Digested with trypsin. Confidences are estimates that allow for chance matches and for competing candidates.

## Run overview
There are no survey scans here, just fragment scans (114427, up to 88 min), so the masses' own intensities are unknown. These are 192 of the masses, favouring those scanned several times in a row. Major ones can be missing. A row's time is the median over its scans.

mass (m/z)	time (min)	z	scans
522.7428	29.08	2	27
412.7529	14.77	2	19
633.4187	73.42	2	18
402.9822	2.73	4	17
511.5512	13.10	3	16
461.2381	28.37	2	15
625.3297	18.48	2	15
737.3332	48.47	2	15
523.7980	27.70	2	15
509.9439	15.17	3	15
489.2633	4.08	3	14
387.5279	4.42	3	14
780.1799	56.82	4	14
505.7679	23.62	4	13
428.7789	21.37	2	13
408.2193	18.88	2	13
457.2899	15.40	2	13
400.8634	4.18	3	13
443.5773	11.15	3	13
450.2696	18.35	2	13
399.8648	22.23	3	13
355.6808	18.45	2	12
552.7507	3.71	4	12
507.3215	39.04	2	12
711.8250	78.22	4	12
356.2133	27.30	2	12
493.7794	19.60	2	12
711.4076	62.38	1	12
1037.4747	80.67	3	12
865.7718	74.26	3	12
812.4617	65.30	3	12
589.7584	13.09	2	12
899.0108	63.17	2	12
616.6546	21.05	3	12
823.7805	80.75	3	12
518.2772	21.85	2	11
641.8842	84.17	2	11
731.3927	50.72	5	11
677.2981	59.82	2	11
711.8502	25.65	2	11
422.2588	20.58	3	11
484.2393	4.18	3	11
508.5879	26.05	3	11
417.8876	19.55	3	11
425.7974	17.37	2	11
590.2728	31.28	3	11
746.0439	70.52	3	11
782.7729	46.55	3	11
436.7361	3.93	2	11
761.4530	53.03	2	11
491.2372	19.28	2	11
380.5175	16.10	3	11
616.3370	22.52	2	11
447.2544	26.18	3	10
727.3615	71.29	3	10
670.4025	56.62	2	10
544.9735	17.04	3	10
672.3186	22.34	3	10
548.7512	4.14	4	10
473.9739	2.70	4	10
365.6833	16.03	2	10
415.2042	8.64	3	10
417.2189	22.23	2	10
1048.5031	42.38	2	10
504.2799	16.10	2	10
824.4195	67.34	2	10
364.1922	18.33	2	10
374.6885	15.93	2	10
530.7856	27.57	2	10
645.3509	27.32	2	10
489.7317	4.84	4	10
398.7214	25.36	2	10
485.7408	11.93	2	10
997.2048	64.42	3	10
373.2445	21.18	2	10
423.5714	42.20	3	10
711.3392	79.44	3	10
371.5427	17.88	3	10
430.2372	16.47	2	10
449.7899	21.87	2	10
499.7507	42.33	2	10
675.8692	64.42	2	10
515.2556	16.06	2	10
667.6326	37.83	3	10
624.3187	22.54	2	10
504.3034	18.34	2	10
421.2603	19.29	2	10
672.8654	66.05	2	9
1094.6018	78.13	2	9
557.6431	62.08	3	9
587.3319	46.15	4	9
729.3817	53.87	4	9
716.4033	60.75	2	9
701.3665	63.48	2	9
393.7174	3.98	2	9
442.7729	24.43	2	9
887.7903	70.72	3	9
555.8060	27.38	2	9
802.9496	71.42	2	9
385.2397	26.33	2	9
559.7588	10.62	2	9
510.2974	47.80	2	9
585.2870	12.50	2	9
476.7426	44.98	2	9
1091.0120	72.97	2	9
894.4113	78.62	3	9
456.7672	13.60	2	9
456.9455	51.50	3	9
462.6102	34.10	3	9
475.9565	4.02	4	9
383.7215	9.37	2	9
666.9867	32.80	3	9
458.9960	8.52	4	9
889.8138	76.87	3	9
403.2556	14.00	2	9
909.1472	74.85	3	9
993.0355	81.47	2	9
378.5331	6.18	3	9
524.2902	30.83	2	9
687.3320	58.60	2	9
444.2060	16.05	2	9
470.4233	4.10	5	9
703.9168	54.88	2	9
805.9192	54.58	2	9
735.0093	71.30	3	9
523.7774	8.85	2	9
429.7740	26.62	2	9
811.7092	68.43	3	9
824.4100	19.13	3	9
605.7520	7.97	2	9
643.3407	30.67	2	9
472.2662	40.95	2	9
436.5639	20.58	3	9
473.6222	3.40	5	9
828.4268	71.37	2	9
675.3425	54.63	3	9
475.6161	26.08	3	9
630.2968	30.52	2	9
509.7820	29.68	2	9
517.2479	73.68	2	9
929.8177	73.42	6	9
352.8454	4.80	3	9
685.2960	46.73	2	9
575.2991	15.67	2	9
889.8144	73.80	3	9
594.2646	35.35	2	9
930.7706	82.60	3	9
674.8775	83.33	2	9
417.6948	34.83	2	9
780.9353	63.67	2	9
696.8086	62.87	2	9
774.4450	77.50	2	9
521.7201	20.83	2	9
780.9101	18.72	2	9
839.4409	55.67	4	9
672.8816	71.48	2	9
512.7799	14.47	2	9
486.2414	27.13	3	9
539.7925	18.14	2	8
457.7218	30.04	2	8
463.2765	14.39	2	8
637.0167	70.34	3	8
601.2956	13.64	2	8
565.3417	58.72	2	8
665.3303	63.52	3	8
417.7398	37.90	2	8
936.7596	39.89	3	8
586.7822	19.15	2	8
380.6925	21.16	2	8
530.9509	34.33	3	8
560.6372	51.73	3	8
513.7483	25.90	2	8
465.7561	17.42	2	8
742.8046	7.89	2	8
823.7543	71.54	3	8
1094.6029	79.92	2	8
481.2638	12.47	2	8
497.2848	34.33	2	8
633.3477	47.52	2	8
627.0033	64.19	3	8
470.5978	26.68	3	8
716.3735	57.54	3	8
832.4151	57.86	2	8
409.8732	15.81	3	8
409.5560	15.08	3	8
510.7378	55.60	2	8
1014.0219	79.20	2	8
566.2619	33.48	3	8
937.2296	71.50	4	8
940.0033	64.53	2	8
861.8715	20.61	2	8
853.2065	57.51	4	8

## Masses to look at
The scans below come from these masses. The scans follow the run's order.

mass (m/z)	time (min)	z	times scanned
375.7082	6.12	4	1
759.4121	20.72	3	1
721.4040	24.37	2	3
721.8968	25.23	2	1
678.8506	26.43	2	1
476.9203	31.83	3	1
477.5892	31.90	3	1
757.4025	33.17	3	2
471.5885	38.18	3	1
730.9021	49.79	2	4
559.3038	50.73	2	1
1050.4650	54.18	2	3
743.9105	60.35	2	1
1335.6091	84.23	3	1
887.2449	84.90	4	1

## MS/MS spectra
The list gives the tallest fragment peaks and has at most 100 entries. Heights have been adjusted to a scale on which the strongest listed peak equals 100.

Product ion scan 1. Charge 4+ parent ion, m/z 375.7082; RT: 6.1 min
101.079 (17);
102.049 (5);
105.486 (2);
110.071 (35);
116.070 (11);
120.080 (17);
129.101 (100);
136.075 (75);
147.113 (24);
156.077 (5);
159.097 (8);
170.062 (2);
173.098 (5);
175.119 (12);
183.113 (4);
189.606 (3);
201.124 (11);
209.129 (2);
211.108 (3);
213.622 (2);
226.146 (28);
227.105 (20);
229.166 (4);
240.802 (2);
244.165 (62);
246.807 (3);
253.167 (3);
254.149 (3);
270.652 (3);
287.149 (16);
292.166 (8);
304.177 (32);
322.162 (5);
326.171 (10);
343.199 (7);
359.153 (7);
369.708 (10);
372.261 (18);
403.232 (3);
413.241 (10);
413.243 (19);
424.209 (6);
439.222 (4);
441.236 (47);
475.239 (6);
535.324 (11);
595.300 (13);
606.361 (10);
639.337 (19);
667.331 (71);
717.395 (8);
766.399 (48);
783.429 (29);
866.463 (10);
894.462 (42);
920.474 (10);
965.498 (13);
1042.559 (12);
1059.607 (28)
Putative peptide: FRHPEVQAYKPK - 99%
Labelled peaks:
immonium H: 110.071
immonium F: 120.080
y1-H2O: 129.101
immonium Y: 136.075
y1: 147.113
y2: 244.165
b2-NH3: 287.149
int(YK): 292.166
b2: 304.177
int(PEV): 326.171
y3: 372.261
a3: 413.241
b3-NH3: 424.209
b7-NH3^2: 439.222
b3: 441.236
y4: 535.324
y5: 606.361
a5: 639.337
b5: 667.331
y6-NH3: 717.395
b6: 766.399
a7: 866.463
b7: 894.462
b8: 965.498
y9-NH3: 1042.559

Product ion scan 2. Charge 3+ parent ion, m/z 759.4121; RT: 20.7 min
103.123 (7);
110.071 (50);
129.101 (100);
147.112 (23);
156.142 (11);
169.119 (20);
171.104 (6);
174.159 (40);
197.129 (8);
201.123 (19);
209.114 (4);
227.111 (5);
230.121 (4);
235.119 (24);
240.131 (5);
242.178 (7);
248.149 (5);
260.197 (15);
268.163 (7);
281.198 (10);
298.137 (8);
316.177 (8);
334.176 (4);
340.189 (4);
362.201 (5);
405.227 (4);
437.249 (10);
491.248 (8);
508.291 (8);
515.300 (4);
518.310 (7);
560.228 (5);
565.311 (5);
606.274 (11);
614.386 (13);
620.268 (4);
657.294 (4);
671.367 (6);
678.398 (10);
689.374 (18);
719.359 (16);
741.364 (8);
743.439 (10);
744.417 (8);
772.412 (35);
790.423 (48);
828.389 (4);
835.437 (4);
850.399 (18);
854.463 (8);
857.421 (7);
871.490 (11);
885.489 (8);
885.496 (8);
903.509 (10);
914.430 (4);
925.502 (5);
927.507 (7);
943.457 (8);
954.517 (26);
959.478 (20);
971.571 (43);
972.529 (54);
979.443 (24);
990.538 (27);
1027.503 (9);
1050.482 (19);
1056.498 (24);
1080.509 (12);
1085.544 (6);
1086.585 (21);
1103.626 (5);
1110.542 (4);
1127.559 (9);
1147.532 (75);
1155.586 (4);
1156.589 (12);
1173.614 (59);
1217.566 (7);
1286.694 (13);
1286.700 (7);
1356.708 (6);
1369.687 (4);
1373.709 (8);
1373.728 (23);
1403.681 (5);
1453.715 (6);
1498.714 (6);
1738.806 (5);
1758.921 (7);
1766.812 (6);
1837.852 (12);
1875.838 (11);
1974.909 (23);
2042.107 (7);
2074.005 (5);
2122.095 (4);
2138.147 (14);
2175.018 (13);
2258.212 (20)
Putative peptide: HPVALGNTLSISNTQEKPELK - 99%
Labelled peaks:
immonium H: 110.071
y1-H2O: 129.101
y1: 147.112
int(PV): 197.129
int(LS): 201.123
b2: 235.119
y2: 260.197
b3-H2O: 316.177
int(PEL): 340.189
b4: 405.227
b5: 518.310
y5: 614.386
b7-H2O: 671.367
b7: 689.374
y6: 743.439
b8-H2O: 772.412
b8: 790.423
y7-NH3: 854.463
y7: 871.490
b9-H2O: 885.496
b9: 903.509
y17-H2O^2: 927.507
y8-H2O: 954.517
y8: 972.529
b10: 990.538
y9: 1086.585
b11: 1103.626
y10-H2O: 1155.586
y10-NH3: 1156.589
y10: 1173.614
y11: 1286.694
y12-NH3: 1356.708
y12: 1373.728
y16: 1758.921
y19: 2042.107

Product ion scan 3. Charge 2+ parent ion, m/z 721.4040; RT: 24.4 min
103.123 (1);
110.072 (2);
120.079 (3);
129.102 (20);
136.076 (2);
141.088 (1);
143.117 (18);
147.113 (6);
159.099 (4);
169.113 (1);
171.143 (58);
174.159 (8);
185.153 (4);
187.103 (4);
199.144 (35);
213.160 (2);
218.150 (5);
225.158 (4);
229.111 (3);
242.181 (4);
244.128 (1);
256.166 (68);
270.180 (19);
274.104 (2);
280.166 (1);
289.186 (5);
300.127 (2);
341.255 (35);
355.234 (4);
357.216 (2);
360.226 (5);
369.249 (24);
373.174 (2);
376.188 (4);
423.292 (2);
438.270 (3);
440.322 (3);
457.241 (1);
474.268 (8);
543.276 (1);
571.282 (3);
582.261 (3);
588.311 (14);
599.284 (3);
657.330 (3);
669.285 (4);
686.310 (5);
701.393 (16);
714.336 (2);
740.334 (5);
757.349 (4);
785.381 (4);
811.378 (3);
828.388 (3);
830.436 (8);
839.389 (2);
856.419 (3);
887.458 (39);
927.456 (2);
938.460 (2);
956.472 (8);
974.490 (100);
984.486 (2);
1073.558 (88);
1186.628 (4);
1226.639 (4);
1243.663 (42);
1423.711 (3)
Putative peptide: VVGIVSGELNNAAAK - 99%
Labelled peaks:
y1-H2O: 129.102
y1: 147.113
b2: 199.144
int(IV): 213.160
y2: 218.150
int(VSG): 244.128
b3: 256.166
int(VGI): 270.180
int(SGE): 274.104
y3: 289.186
a4: 341.255
int(GIVS): 357.216
y4: 360.226
b4: 369.249
int(VSGE): 373.174
y5-NH3: 457.241
y5: 474.268
y6-NH3: 571.282
y6: 588.311
y7: 701.393
y8: 830.436
y9: 887.458
y10-H2O: 956.472
y10: 974.490
y11: 1073.558
y13-NH3: 1226.639
y13: 1243.663

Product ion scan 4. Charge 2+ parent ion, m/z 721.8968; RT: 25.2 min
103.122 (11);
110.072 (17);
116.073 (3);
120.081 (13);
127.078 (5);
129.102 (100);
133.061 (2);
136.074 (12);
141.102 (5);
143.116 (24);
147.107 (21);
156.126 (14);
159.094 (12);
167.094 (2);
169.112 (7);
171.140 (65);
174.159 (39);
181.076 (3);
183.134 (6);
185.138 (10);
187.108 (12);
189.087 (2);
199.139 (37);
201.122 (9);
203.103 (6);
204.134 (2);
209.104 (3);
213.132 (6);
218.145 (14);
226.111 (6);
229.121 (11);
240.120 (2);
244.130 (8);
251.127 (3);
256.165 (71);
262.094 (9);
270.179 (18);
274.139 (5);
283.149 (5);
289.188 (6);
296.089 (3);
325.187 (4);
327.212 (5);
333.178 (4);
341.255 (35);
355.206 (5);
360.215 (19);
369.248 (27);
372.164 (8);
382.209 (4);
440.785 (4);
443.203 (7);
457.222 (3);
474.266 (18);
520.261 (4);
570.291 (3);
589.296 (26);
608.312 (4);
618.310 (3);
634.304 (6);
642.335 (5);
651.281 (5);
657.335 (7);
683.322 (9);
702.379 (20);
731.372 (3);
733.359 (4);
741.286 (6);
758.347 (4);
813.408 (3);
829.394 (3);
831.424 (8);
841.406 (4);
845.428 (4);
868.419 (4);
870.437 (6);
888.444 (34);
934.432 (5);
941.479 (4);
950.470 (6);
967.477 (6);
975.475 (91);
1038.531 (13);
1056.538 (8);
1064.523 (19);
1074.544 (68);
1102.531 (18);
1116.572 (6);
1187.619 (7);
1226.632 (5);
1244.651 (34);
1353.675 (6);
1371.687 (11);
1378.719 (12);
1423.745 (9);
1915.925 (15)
Against scan 3, the neutral mass is about 0.99 Da heavier. Shared peaks include scan 3's b3, b4, y3 and y5. Moved by the same mass: scan 3's y6 to 589.296, y7 to 702.379, y8 to 831.424, y9 to 888.444, y10 to 975.475.
Putative peptide: VVGIVSGELN(deam)NAAAK - 98%
Labelled peaks:
y1-H2O: 129.102
y2-NH3: 201.122
int(VSG): 244.130
b3: 256.165
y3: 289.188
a4: 341.255
b4: 369.248
y5: 474.266
y6: 589.296
y7: 702.379
y8-H2O: 813.408
y8: 831.424
y9-H2O: 870.437
y9: 888.444
y10: 975.475
y11-H2O: 1056.538
y11: 1074.544
y12: 1187.619
y13-H2O: 1226.632
y13: 1244.651

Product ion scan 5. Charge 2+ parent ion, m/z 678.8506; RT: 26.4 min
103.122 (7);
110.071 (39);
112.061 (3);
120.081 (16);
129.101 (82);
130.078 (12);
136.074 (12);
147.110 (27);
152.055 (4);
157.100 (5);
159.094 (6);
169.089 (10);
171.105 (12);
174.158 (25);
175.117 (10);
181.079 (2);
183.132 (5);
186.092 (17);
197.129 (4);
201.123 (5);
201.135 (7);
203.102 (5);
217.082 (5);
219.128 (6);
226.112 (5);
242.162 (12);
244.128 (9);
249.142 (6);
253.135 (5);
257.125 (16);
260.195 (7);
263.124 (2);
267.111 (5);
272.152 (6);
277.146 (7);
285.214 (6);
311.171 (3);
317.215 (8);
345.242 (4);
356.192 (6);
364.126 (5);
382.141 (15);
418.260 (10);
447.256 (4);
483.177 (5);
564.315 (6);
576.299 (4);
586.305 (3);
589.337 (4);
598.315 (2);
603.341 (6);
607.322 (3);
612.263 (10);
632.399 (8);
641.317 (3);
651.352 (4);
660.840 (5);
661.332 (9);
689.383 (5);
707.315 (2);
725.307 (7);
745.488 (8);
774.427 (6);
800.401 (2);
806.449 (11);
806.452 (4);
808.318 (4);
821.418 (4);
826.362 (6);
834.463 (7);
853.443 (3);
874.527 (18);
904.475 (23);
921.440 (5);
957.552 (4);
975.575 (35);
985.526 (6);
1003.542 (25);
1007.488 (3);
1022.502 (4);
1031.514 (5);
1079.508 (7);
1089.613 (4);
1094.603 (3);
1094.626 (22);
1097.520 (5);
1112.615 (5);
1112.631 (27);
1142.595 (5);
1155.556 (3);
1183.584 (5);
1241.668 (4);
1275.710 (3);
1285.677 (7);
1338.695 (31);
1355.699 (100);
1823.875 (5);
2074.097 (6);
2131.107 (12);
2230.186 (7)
Putative peptide: DEHTEITLTGLK - 99%
Labelled peaks:
immonium H: 110.071
y1-H2O: 129.101
y1: 147.110
a2: 217.082
y2: 260.195
y3: 317.215
b3-H2O: 364.126
b3: 382.141
y4: 418.260
b4: 483.177
y6: 632.399
b6: 725.307
y7: 745.488
b7: 826.362
y8: 874.527
b8-H2O: 921.440
y9-H2O: 957.552
y9: 975.575
b10-H2O: 1079.508
y10-H2O: 1094.626
b10: 1097.520
y10: 1112.631
y11: 1241.668

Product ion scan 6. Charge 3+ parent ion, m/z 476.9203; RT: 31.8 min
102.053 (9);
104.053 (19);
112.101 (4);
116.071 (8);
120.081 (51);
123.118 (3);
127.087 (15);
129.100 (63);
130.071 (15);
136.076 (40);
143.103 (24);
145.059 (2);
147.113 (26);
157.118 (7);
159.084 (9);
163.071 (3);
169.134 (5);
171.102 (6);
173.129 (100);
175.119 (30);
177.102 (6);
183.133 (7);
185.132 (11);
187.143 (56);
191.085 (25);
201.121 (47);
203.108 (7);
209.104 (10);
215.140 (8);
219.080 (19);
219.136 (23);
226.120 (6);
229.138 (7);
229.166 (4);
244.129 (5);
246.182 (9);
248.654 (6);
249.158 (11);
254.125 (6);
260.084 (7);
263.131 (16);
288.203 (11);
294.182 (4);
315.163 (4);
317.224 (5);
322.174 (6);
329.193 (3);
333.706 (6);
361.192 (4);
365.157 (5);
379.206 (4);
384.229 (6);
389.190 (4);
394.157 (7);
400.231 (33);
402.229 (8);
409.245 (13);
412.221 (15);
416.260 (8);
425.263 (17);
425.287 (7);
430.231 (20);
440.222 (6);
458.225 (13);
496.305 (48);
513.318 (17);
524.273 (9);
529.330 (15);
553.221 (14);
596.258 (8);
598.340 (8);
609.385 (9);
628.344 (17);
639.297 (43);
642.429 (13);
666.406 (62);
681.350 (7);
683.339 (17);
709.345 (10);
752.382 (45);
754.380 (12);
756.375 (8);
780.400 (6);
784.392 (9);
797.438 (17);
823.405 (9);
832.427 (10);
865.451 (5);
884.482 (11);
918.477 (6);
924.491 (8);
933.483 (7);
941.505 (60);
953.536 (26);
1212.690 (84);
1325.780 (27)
Putative peptide: MSGLVGSMGIAHLR - 80% / M(ox)AGLVGSMGIAHLR - 5%
More than one sequence is compatible with the scan.
Labelled peaks, taking the likeliest candidate:
immonium M: 104.053
y1: 175.119
a2: 191.085
b2: 219.080
int(VGS-H2O): 226.120
int(VGS): 244.129
y4^2: 248.654
y2: 288.203
y6^2: 333.706
a4: 361.192
b4: 389.190
y3: 425.263
y4: 496.305
y5: 609.385
y6: 666.406
y7: 797.438
y8: 884.482
y9: 941.505

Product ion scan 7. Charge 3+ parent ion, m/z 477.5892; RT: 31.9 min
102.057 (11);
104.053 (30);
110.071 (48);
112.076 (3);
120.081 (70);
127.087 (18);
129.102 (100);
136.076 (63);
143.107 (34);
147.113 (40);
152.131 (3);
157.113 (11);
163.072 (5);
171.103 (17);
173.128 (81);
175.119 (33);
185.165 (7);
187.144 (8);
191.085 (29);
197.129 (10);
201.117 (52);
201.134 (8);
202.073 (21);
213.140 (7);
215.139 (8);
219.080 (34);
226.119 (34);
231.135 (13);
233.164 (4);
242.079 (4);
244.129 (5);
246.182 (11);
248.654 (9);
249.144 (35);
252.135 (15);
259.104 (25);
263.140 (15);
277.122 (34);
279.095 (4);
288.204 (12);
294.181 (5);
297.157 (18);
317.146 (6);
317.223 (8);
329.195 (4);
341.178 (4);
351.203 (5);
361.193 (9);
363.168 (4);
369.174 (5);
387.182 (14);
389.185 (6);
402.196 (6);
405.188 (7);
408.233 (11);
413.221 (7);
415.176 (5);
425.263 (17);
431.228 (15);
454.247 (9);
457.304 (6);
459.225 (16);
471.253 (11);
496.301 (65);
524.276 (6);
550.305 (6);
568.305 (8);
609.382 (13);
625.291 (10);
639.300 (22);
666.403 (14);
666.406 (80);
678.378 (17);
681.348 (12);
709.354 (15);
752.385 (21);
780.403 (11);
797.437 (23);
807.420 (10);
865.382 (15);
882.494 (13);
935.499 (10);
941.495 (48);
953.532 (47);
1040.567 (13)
Putative peptide: M(ox)AGLVGSMGIAHLR isolated at M+2 - 75% / MSGLVGSMGIAHLR isolated at M+2 - 20%
More than one sequence is compatible with the scan.
Labelled peaks, taking the likeliest candidate:
immonium M: 104.053
immonium H: 110.071
y1: 175.119
a2: 191.085
b2: 219.080
int(VGS-H2O): 226.119
int(VGS): 244.129
y4^2: 248.654
y2: 288.204
a4: 361.193
b4: 389.185
y3-NH3: 408.233
y3: 425.263
y9^2: 471.253
y4: 496.301
b7-CH4SO: 568.305
y5: 609.382
y6: 666.406
y7: 797.437
y9: 941.495
y10: 1040.567

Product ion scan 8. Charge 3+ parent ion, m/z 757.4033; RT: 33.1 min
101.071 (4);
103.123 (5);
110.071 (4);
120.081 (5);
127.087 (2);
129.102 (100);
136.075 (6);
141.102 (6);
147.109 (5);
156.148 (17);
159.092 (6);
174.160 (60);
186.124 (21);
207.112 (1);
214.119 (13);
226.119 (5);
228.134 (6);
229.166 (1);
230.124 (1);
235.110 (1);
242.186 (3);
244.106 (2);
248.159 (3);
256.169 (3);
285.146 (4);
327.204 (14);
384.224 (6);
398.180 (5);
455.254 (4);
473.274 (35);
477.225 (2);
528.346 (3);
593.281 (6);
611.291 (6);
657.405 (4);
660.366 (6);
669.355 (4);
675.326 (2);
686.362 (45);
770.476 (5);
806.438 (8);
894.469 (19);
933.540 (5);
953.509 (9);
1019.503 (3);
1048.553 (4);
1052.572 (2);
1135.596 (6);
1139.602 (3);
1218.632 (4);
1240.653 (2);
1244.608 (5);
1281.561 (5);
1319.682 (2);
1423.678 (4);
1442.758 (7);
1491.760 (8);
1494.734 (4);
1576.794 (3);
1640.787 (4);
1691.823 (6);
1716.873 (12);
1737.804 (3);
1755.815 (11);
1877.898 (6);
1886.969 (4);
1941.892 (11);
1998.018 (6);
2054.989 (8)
Putative peptide: VGVQVAPQHNTSVFYGIPQTK - 99%
Labelled peaks:
immonium Q: 101.071
immonium H: 110.071
immonium F: 120.081
a2: 129.102
immonium Y: 136.075
int(PQ): 226.119
y4-H2O^2: 228.134
y2: 248.159
b3: 256.169
int(VQV): 327.204
b4: 384.224
y4-H2O: 455.254
y4: 473.274
y7: 806.438
y16^2: 894.469
y8: 953.509
y19-H2O^2: 1048.553
y9: 1052.572
precursor^2: 1135.596
y10: 1139.602
b12: 1218.632
y11: 1240.653
y13: 1491.760
y15: 1716.873
y17: 1886.969
y18-NH3: 1998.018

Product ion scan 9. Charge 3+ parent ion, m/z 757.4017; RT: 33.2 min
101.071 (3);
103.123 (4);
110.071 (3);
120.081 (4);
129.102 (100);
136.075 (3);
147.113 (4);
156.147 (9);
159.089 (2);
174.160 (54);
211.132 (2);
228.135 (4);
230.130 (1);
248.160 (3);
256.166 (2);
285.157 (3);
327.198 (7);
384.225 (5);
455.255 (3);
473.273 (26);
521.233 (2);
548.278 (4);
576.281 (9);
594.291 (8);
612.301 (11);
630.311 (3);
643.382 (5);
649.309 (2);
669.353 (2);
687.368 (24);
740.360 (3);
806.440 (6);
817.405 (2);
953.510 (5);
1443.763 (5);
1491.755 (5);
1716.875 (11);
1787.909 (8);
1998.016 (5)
Same precursor as scan 8 and at about the same time. Recurring here: scan 8's b3, b4, y2, y4, y7, y8, y13 and y15.
Putative peptide: VGVQVAPQHNTSVFYGIPQTK - 99%
Labelled peaks:
immonium Q: 101.071
immonium H: 110.071
immonium F: 120.081
a2: 129.102
immonium Y: 136.075
y1: 147.113
y4-H2O^2: 228.135
y2: 248.160
b3: 256.166
int(GVQ): 285.157
b4: 384.225
y4: 473.273
y6: 643.382
y7: 806.440
y8: 953.510
y13: 1491.755
y15: 1716.875
y16: 1787.909
y18-NH3: 1998.016

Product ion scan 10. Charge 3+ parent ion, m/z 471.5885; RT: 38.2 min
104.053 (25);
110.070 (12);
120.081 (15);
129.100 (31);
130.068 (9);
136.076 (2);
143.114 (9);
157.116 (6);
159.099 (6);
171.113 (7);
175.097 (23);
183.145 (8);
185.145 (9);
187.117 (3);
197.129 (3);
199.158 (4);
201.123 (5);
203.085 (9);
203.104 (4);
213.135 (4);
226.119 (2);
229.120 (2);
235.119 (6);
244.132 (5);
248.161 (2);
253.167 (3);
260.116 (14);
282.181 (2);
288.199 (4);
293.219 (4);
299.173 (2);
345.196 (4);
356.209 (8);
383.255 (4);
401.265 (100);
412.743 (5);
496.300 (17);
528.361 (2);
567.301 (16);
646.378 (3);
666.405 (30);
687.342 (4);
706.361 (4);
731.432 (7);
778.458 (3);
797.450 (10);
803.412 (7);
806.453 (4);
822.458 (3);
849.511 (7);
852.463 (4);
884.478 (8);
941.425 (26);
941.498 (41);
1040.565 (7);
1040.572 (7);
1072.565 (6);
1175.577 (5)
Putative peptide: MAGLVGSMGIAHLR - 99%
Labelled peaks:
immonium M: 104.053
immonium H: 110.070
b2: 203.085
y3^2: 213.135
int(VGS-H2O): 226.119
int(VGS): 244.132
y4: 496.300
y6: 666.405
y7: 797.450
y8: 884.478
y9: 941.498
y10: 1040.565

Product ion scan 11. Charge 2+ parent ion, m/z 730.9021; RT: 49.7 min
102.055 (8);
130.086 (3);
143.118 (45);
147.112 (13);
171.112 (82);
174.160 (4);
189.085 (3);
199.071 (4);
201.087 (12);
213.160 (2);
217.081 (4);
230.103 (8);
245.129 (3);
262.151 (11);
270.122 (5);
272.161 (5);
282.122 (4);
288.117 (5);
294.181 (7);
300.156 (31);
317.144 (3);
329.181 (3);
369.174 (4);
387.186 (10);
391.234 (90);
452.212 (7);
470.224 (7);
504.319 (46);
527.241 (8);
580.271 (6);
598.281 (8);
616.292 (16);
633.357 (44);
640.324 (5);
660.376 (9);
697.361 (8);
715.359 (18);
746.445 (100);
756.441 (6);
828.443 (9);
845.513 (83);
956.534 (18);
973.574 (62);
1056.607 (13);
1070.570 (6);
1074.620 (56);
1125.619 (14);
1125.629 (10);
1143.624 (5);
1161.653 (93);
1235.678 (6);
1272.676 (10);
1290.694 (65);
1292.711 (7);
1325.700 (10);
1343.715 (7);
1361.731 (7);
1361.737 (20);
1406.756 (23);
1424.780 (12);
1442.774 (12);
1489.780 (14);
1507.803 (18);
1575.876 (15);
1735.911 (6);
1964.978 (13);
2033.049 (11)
Putative peptide: VAESTQVLELPFK - 99%
Labelled peaks:
immonium E: 102.055
y1-NH3: 130.086
a2: 143.118
y1: 147.112
b2: 171.112
int(ST): 189.085
int(ES-H2O): 199.071
int(AE): 201.087
int(VL): 213.160
int(ES): 217.081
int(PF): 245.129
a3: 272.161
int(AES): 288.117
y2: 294.181
b3: 300.156
int(STQ): 317.144
int(TQV): 329.181
b4-H2O: 369.174
b4: 387.186
y3: 391.234
b5-H2O: 470.224
y4: 504.319
b6-H2O: 598.281
b6: 616.292
y5: 633.357
b7-H2O: 697.361
b7: 715.359
y6: 746.445
b8: 828.443
y7: 845.513
y8-NH3: 956.534
y8: 973.574
y9-H2O: 1056.607
b10: 1070.570
y9: 1074.620
y10: 1161.653
y11-H2O: 1272.676
y11: 1290.694
y12-H2O: 1343.715
y12: 1361.731

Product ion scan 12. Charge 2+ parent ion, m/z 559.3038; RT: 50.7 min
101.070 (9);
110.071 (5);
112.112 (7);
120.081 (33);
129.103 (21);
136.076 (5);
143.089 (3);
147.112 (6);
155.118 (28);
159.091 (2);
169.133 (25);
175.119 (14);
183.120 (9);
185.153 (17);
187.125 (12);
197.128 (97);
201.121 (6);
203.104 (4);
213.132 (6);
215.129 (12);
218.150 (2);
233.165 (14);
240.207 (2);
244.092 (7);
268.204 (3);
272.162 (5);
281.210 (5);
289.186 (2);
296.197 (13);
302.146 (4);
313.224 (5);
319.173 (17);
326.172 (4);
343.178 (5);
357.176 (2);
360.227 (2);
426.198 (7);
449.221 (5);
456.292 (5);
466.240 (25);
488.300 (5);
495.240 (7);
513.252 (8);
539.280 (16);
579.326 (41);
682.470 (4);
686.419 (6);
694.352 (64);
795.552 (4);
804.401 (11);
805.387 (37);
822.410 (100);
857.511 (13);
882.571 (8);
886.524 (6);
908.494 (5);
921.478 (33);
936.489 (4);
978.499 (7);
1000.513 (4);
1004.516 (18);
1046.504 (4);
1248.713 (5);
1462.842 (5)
Putative peptide: (+26)-LGVQDLFGSR - 90%
Labelled peaks:
immonium Q: 101.070
a1: 112.112
immonium F: 120.081
a2: 169.133
y1: 175.119
b2: 197.128
int(QD): 244.092
a3: 268.204
b3: 296.197
y3-NH3: 302.146
y3: 319.173
int(QDL): 357.176
y4: 466.240
b5: 539.280
y5: 579.326
y6: 694.352
y7-H2O: 804.401
y7-NH3: 805.387
y7: 822.410
y8: 921.478
y9: 978.499

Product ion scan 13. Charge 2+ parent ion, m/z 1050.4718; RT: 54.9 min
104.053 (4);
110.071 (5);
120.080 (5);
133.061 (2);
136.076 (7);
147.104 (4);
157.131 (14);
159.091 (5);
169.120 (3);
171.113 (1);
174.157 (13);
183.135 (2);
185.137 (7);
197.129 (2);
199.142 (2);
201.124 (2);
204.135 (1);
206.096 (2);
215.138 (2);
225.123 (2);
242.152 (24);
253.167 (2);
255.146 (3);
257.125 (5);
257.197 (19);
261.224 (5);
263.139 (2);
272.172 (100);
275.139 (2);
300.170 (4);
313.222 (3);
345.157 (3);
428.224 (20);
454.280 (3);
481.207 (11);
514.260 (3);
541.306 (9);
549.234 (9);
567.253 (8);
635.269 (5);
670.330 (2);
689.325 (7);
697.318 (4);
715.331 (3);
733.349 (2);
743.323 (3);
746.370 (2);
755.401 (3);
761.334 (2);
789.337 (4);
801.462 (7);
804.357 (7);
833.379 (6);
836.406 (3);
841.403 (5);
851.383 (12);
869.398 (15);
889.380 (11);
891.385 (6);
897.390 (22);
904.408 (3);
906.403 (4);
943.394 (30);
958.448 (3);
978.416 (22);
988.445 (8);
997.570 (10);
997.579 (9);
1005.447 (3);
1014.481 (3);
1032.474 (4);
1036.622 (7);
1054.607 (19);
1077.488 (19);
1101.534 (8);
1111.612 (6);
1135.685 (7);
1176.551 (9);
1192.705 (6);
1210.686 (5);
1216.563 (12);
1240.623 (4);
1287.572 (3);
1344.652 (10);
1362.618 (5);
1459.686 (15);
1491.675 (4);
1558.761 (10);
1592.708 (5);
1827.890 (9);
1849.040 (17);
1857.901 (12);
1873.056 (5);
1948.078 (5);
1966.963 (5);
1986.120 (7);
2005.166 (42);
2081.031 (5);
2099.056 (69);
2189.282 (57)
Putative peptide: GVMGYTEDAVVSSDFLGDTH - 90%
Labelled peaks:
immonium M: 104.053
immonium H: 110.071
immonium F: 120.080
immonium Y: 136.076
y2: 257.125
b4: 345.157
y6: 689.325
y7: 804.357
y8: 891.385
y9: 978.416
b10-H2O: 1005.447
y10: 1077.488
y11: 1176.551
y13: 1362.618
y14: 1491.675
y15: 1592.708

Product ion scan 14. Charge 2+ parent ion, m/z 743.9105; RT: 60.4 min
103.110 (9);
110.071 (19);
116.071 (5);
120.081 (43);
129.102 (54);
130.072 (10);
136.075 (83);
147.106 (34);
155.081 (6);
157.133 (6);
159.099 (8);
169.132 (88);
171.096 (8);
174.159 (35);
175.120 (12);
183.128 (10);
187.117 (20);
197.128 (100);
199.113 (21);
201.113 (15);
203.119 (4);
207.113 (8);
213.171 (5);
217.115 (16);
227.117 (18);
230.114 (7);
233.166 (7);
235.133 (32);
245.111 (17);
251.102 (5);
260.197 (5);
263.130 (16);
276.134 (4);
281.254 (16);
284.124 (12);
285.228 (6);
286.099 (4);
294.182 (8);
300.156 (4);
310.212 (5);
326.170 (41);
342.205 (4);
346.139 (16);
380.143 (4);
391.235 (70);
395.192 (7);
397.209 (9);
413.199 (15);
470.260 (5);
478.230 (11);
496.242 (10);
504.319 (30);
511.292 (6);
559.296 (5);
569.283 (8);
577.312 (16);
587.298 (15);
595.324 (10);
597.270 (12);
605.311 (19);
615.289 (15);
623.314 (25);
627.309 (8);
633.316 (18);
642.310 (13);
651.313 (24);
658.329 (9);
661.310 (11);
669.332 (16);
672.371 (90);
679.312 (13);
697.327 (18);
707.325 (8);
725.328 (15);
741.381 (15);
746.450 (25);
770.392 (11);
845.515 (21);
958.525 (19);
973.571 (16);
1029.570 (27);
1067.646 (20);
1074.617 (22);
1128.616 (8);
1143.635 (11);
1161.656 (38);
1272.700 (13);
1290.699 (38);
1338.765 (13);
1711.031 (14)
Relative to scan 11, this peptide measures about 26.02 Da heavier. Shared peaks include scan 11's y3, y4, y6, y7, y8, y9, y10 and y11. Shifted by that mass: scan 11's b2 to 197.128, b3 to 326.170, b4 to 413.199, b6 to 642.310, b7 to 741.381.
Putative peptide: (+26)-VAESTQVLELPFK - 85%
Labelled peaks:
immonium F: 120.081
y1-H2O: 129.102
a2: 169.132
b2: 197.128
int(TQ): 230.114
y2: 294.182
b3: 326.170
int(VLE): 342.205
y3: 391.235
b4-H2O: 395.192
b4: 413.199
int(QVLE): 470.260
b5-H2O: 496.242
y4: 504.319
b6: 642.310
y12-H2O^2: 672.371
b7: 741.381
y6: 746.450
y7: 845.515
y8: 973.571
y9: 1074.617
y10-H2O: 1143.635
y10: 1161.656
y11-H2O: 1272.700
y11: 1290.699

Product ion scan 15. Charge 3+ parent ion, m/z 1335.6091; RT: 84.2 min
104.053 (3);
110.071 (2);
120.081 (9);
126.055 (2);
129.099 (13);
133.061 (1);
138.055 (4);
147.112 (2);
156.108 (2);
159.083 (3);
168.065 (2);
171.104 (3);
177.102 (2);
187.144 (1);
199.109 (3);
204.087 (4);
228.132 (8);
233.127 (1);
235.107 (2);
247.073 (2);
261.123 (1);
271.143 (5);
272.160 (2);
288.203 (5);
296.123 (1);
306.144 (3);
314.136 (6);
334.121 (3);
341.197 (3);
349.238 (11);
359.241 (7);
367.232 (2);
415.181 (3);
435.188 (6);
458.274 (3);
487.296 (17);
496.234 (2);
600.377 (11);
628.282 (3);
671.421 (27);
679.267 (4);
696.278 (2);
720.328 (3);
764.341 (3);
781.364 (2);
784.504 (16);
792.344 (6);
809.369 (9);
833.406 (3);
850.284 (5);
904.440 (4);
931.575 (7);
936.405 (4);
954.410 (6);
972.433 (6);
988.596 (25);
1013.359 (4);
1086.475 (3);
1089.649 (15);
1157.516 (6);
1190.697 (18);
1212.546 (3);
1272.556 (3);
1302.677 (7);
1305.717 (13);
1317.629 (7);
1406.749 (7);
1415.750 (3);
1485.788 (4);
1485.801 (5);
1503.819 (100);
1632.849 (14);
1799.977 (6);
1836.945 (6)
Putative peptide: no peptide assigned

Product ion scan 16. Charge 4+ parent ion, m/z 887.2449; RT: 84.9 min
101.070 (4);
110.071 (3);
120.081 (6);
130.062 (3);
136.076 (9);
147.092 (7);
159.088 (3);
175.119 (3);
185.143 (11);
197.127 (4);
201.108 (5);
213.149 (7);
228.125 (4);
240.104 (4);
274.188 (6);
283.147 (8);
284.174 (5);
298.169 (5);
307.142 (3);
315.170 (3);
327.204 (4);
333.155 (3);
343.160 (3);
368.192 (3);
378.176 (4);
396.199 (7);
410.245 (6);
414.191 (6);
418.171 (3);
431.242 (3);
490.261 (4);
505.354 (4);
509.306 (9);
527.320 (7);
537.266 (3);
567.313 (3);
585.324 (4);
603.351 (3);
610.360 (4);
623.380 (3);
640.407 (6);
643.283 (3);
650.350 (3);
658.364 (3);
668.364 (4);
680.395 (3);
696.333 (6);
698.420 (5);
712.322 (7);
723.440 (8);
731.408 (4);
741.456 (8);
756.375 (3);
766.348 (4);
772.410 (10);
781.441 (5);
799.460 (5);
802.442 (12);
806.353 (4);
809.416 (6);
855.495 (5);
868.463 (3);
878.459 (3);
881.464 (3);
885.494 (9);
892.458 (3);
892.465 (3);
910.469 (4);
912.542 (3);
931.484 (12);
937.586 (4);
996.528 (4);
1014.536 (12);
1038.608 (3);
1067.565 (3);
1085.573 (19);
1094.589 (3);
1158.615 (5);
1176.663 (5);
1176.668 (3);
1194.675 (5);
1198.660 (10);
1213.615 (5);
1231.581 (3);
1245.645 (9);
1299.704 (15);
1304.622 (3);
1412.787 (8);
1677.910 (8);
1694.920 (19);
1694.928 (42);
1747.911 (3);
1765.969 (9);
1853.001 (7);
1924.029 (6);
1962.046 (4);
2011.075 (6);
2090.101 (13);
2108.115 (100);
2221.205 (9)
Putative peptide: VLNTVLTPVTSSLLPSASAPGQLTLAEINNLFHK - 99%
Labelled peaks:
immonium Q: 101.070
immonium H: 110.071
immonium F: 120.081
int(PV): 197.127
y2: 284.174
b3: 327.204
int(PSAS): 343.160
b4-H2O: 410.245
y3: 431.242
b5-H2O: 509.306
b5: 527.320
int(PVTSSL): 585.324
int(PGQLTL): 610.360
b6-NH3: 623.380
b6: 640.407
y11^2: 650.350
y5: 658.364
b7-H2O: 723.440
b7: 741.456
y6: 772.410
y7-NH3: 868.463
y7: 885.494
b9: 937.586
y8-H2O: 996.528
y8: 1014.536
b10: 1038.608
y9-H2O: 1067.565
y9: 1085.573
b12-H2O: 1194.675
y10: 1198.660
y11: 1299.704
y12: 1412.787
y15-NH3: 1677.910
y15: 1694.920
y16: 1765.969
y17: 1853.001
y18: 1924.029
y19: 2011.075
y20-H2O: 2090.101
y20: 2108.115
y21: 2221.205

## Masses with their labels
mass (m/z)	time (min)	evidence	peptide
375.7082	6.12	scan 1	FRHPEVQAYKPK
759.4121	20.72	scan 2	HPVALGNTLSISNTQEKPELK
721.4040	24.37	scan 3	VVGIVSGELNNAAAK
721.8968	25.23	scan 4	VVGIVSGELN(deam)NAAAK
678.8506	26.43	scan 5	DEHTEITLTGLK
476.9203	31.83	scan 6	MSGLVGSMGIAHLR (uncertain)
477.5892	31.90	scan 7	M(ox)AGLVGSMGIAHLR isolated at M+2 (uncertain)
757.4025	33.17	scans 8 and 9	VGVQVAPQHNTSVFYGIPQTK
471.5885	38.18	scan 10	MAGLVGSMGIAHLR
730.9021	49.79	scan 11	VAESTQVLELPFK
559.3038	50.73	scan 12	(+26)-LGVQDLFGSR
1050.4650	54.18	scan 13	GVMGYTEDAVVSSDFLGDTH
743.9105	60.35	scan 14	(+26)-VAESTQVLELPFK
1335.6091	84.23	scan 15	unknown
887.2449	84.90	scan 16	VLNTVLTPVTSSLLPSASAPGQLTLAEINNLFHK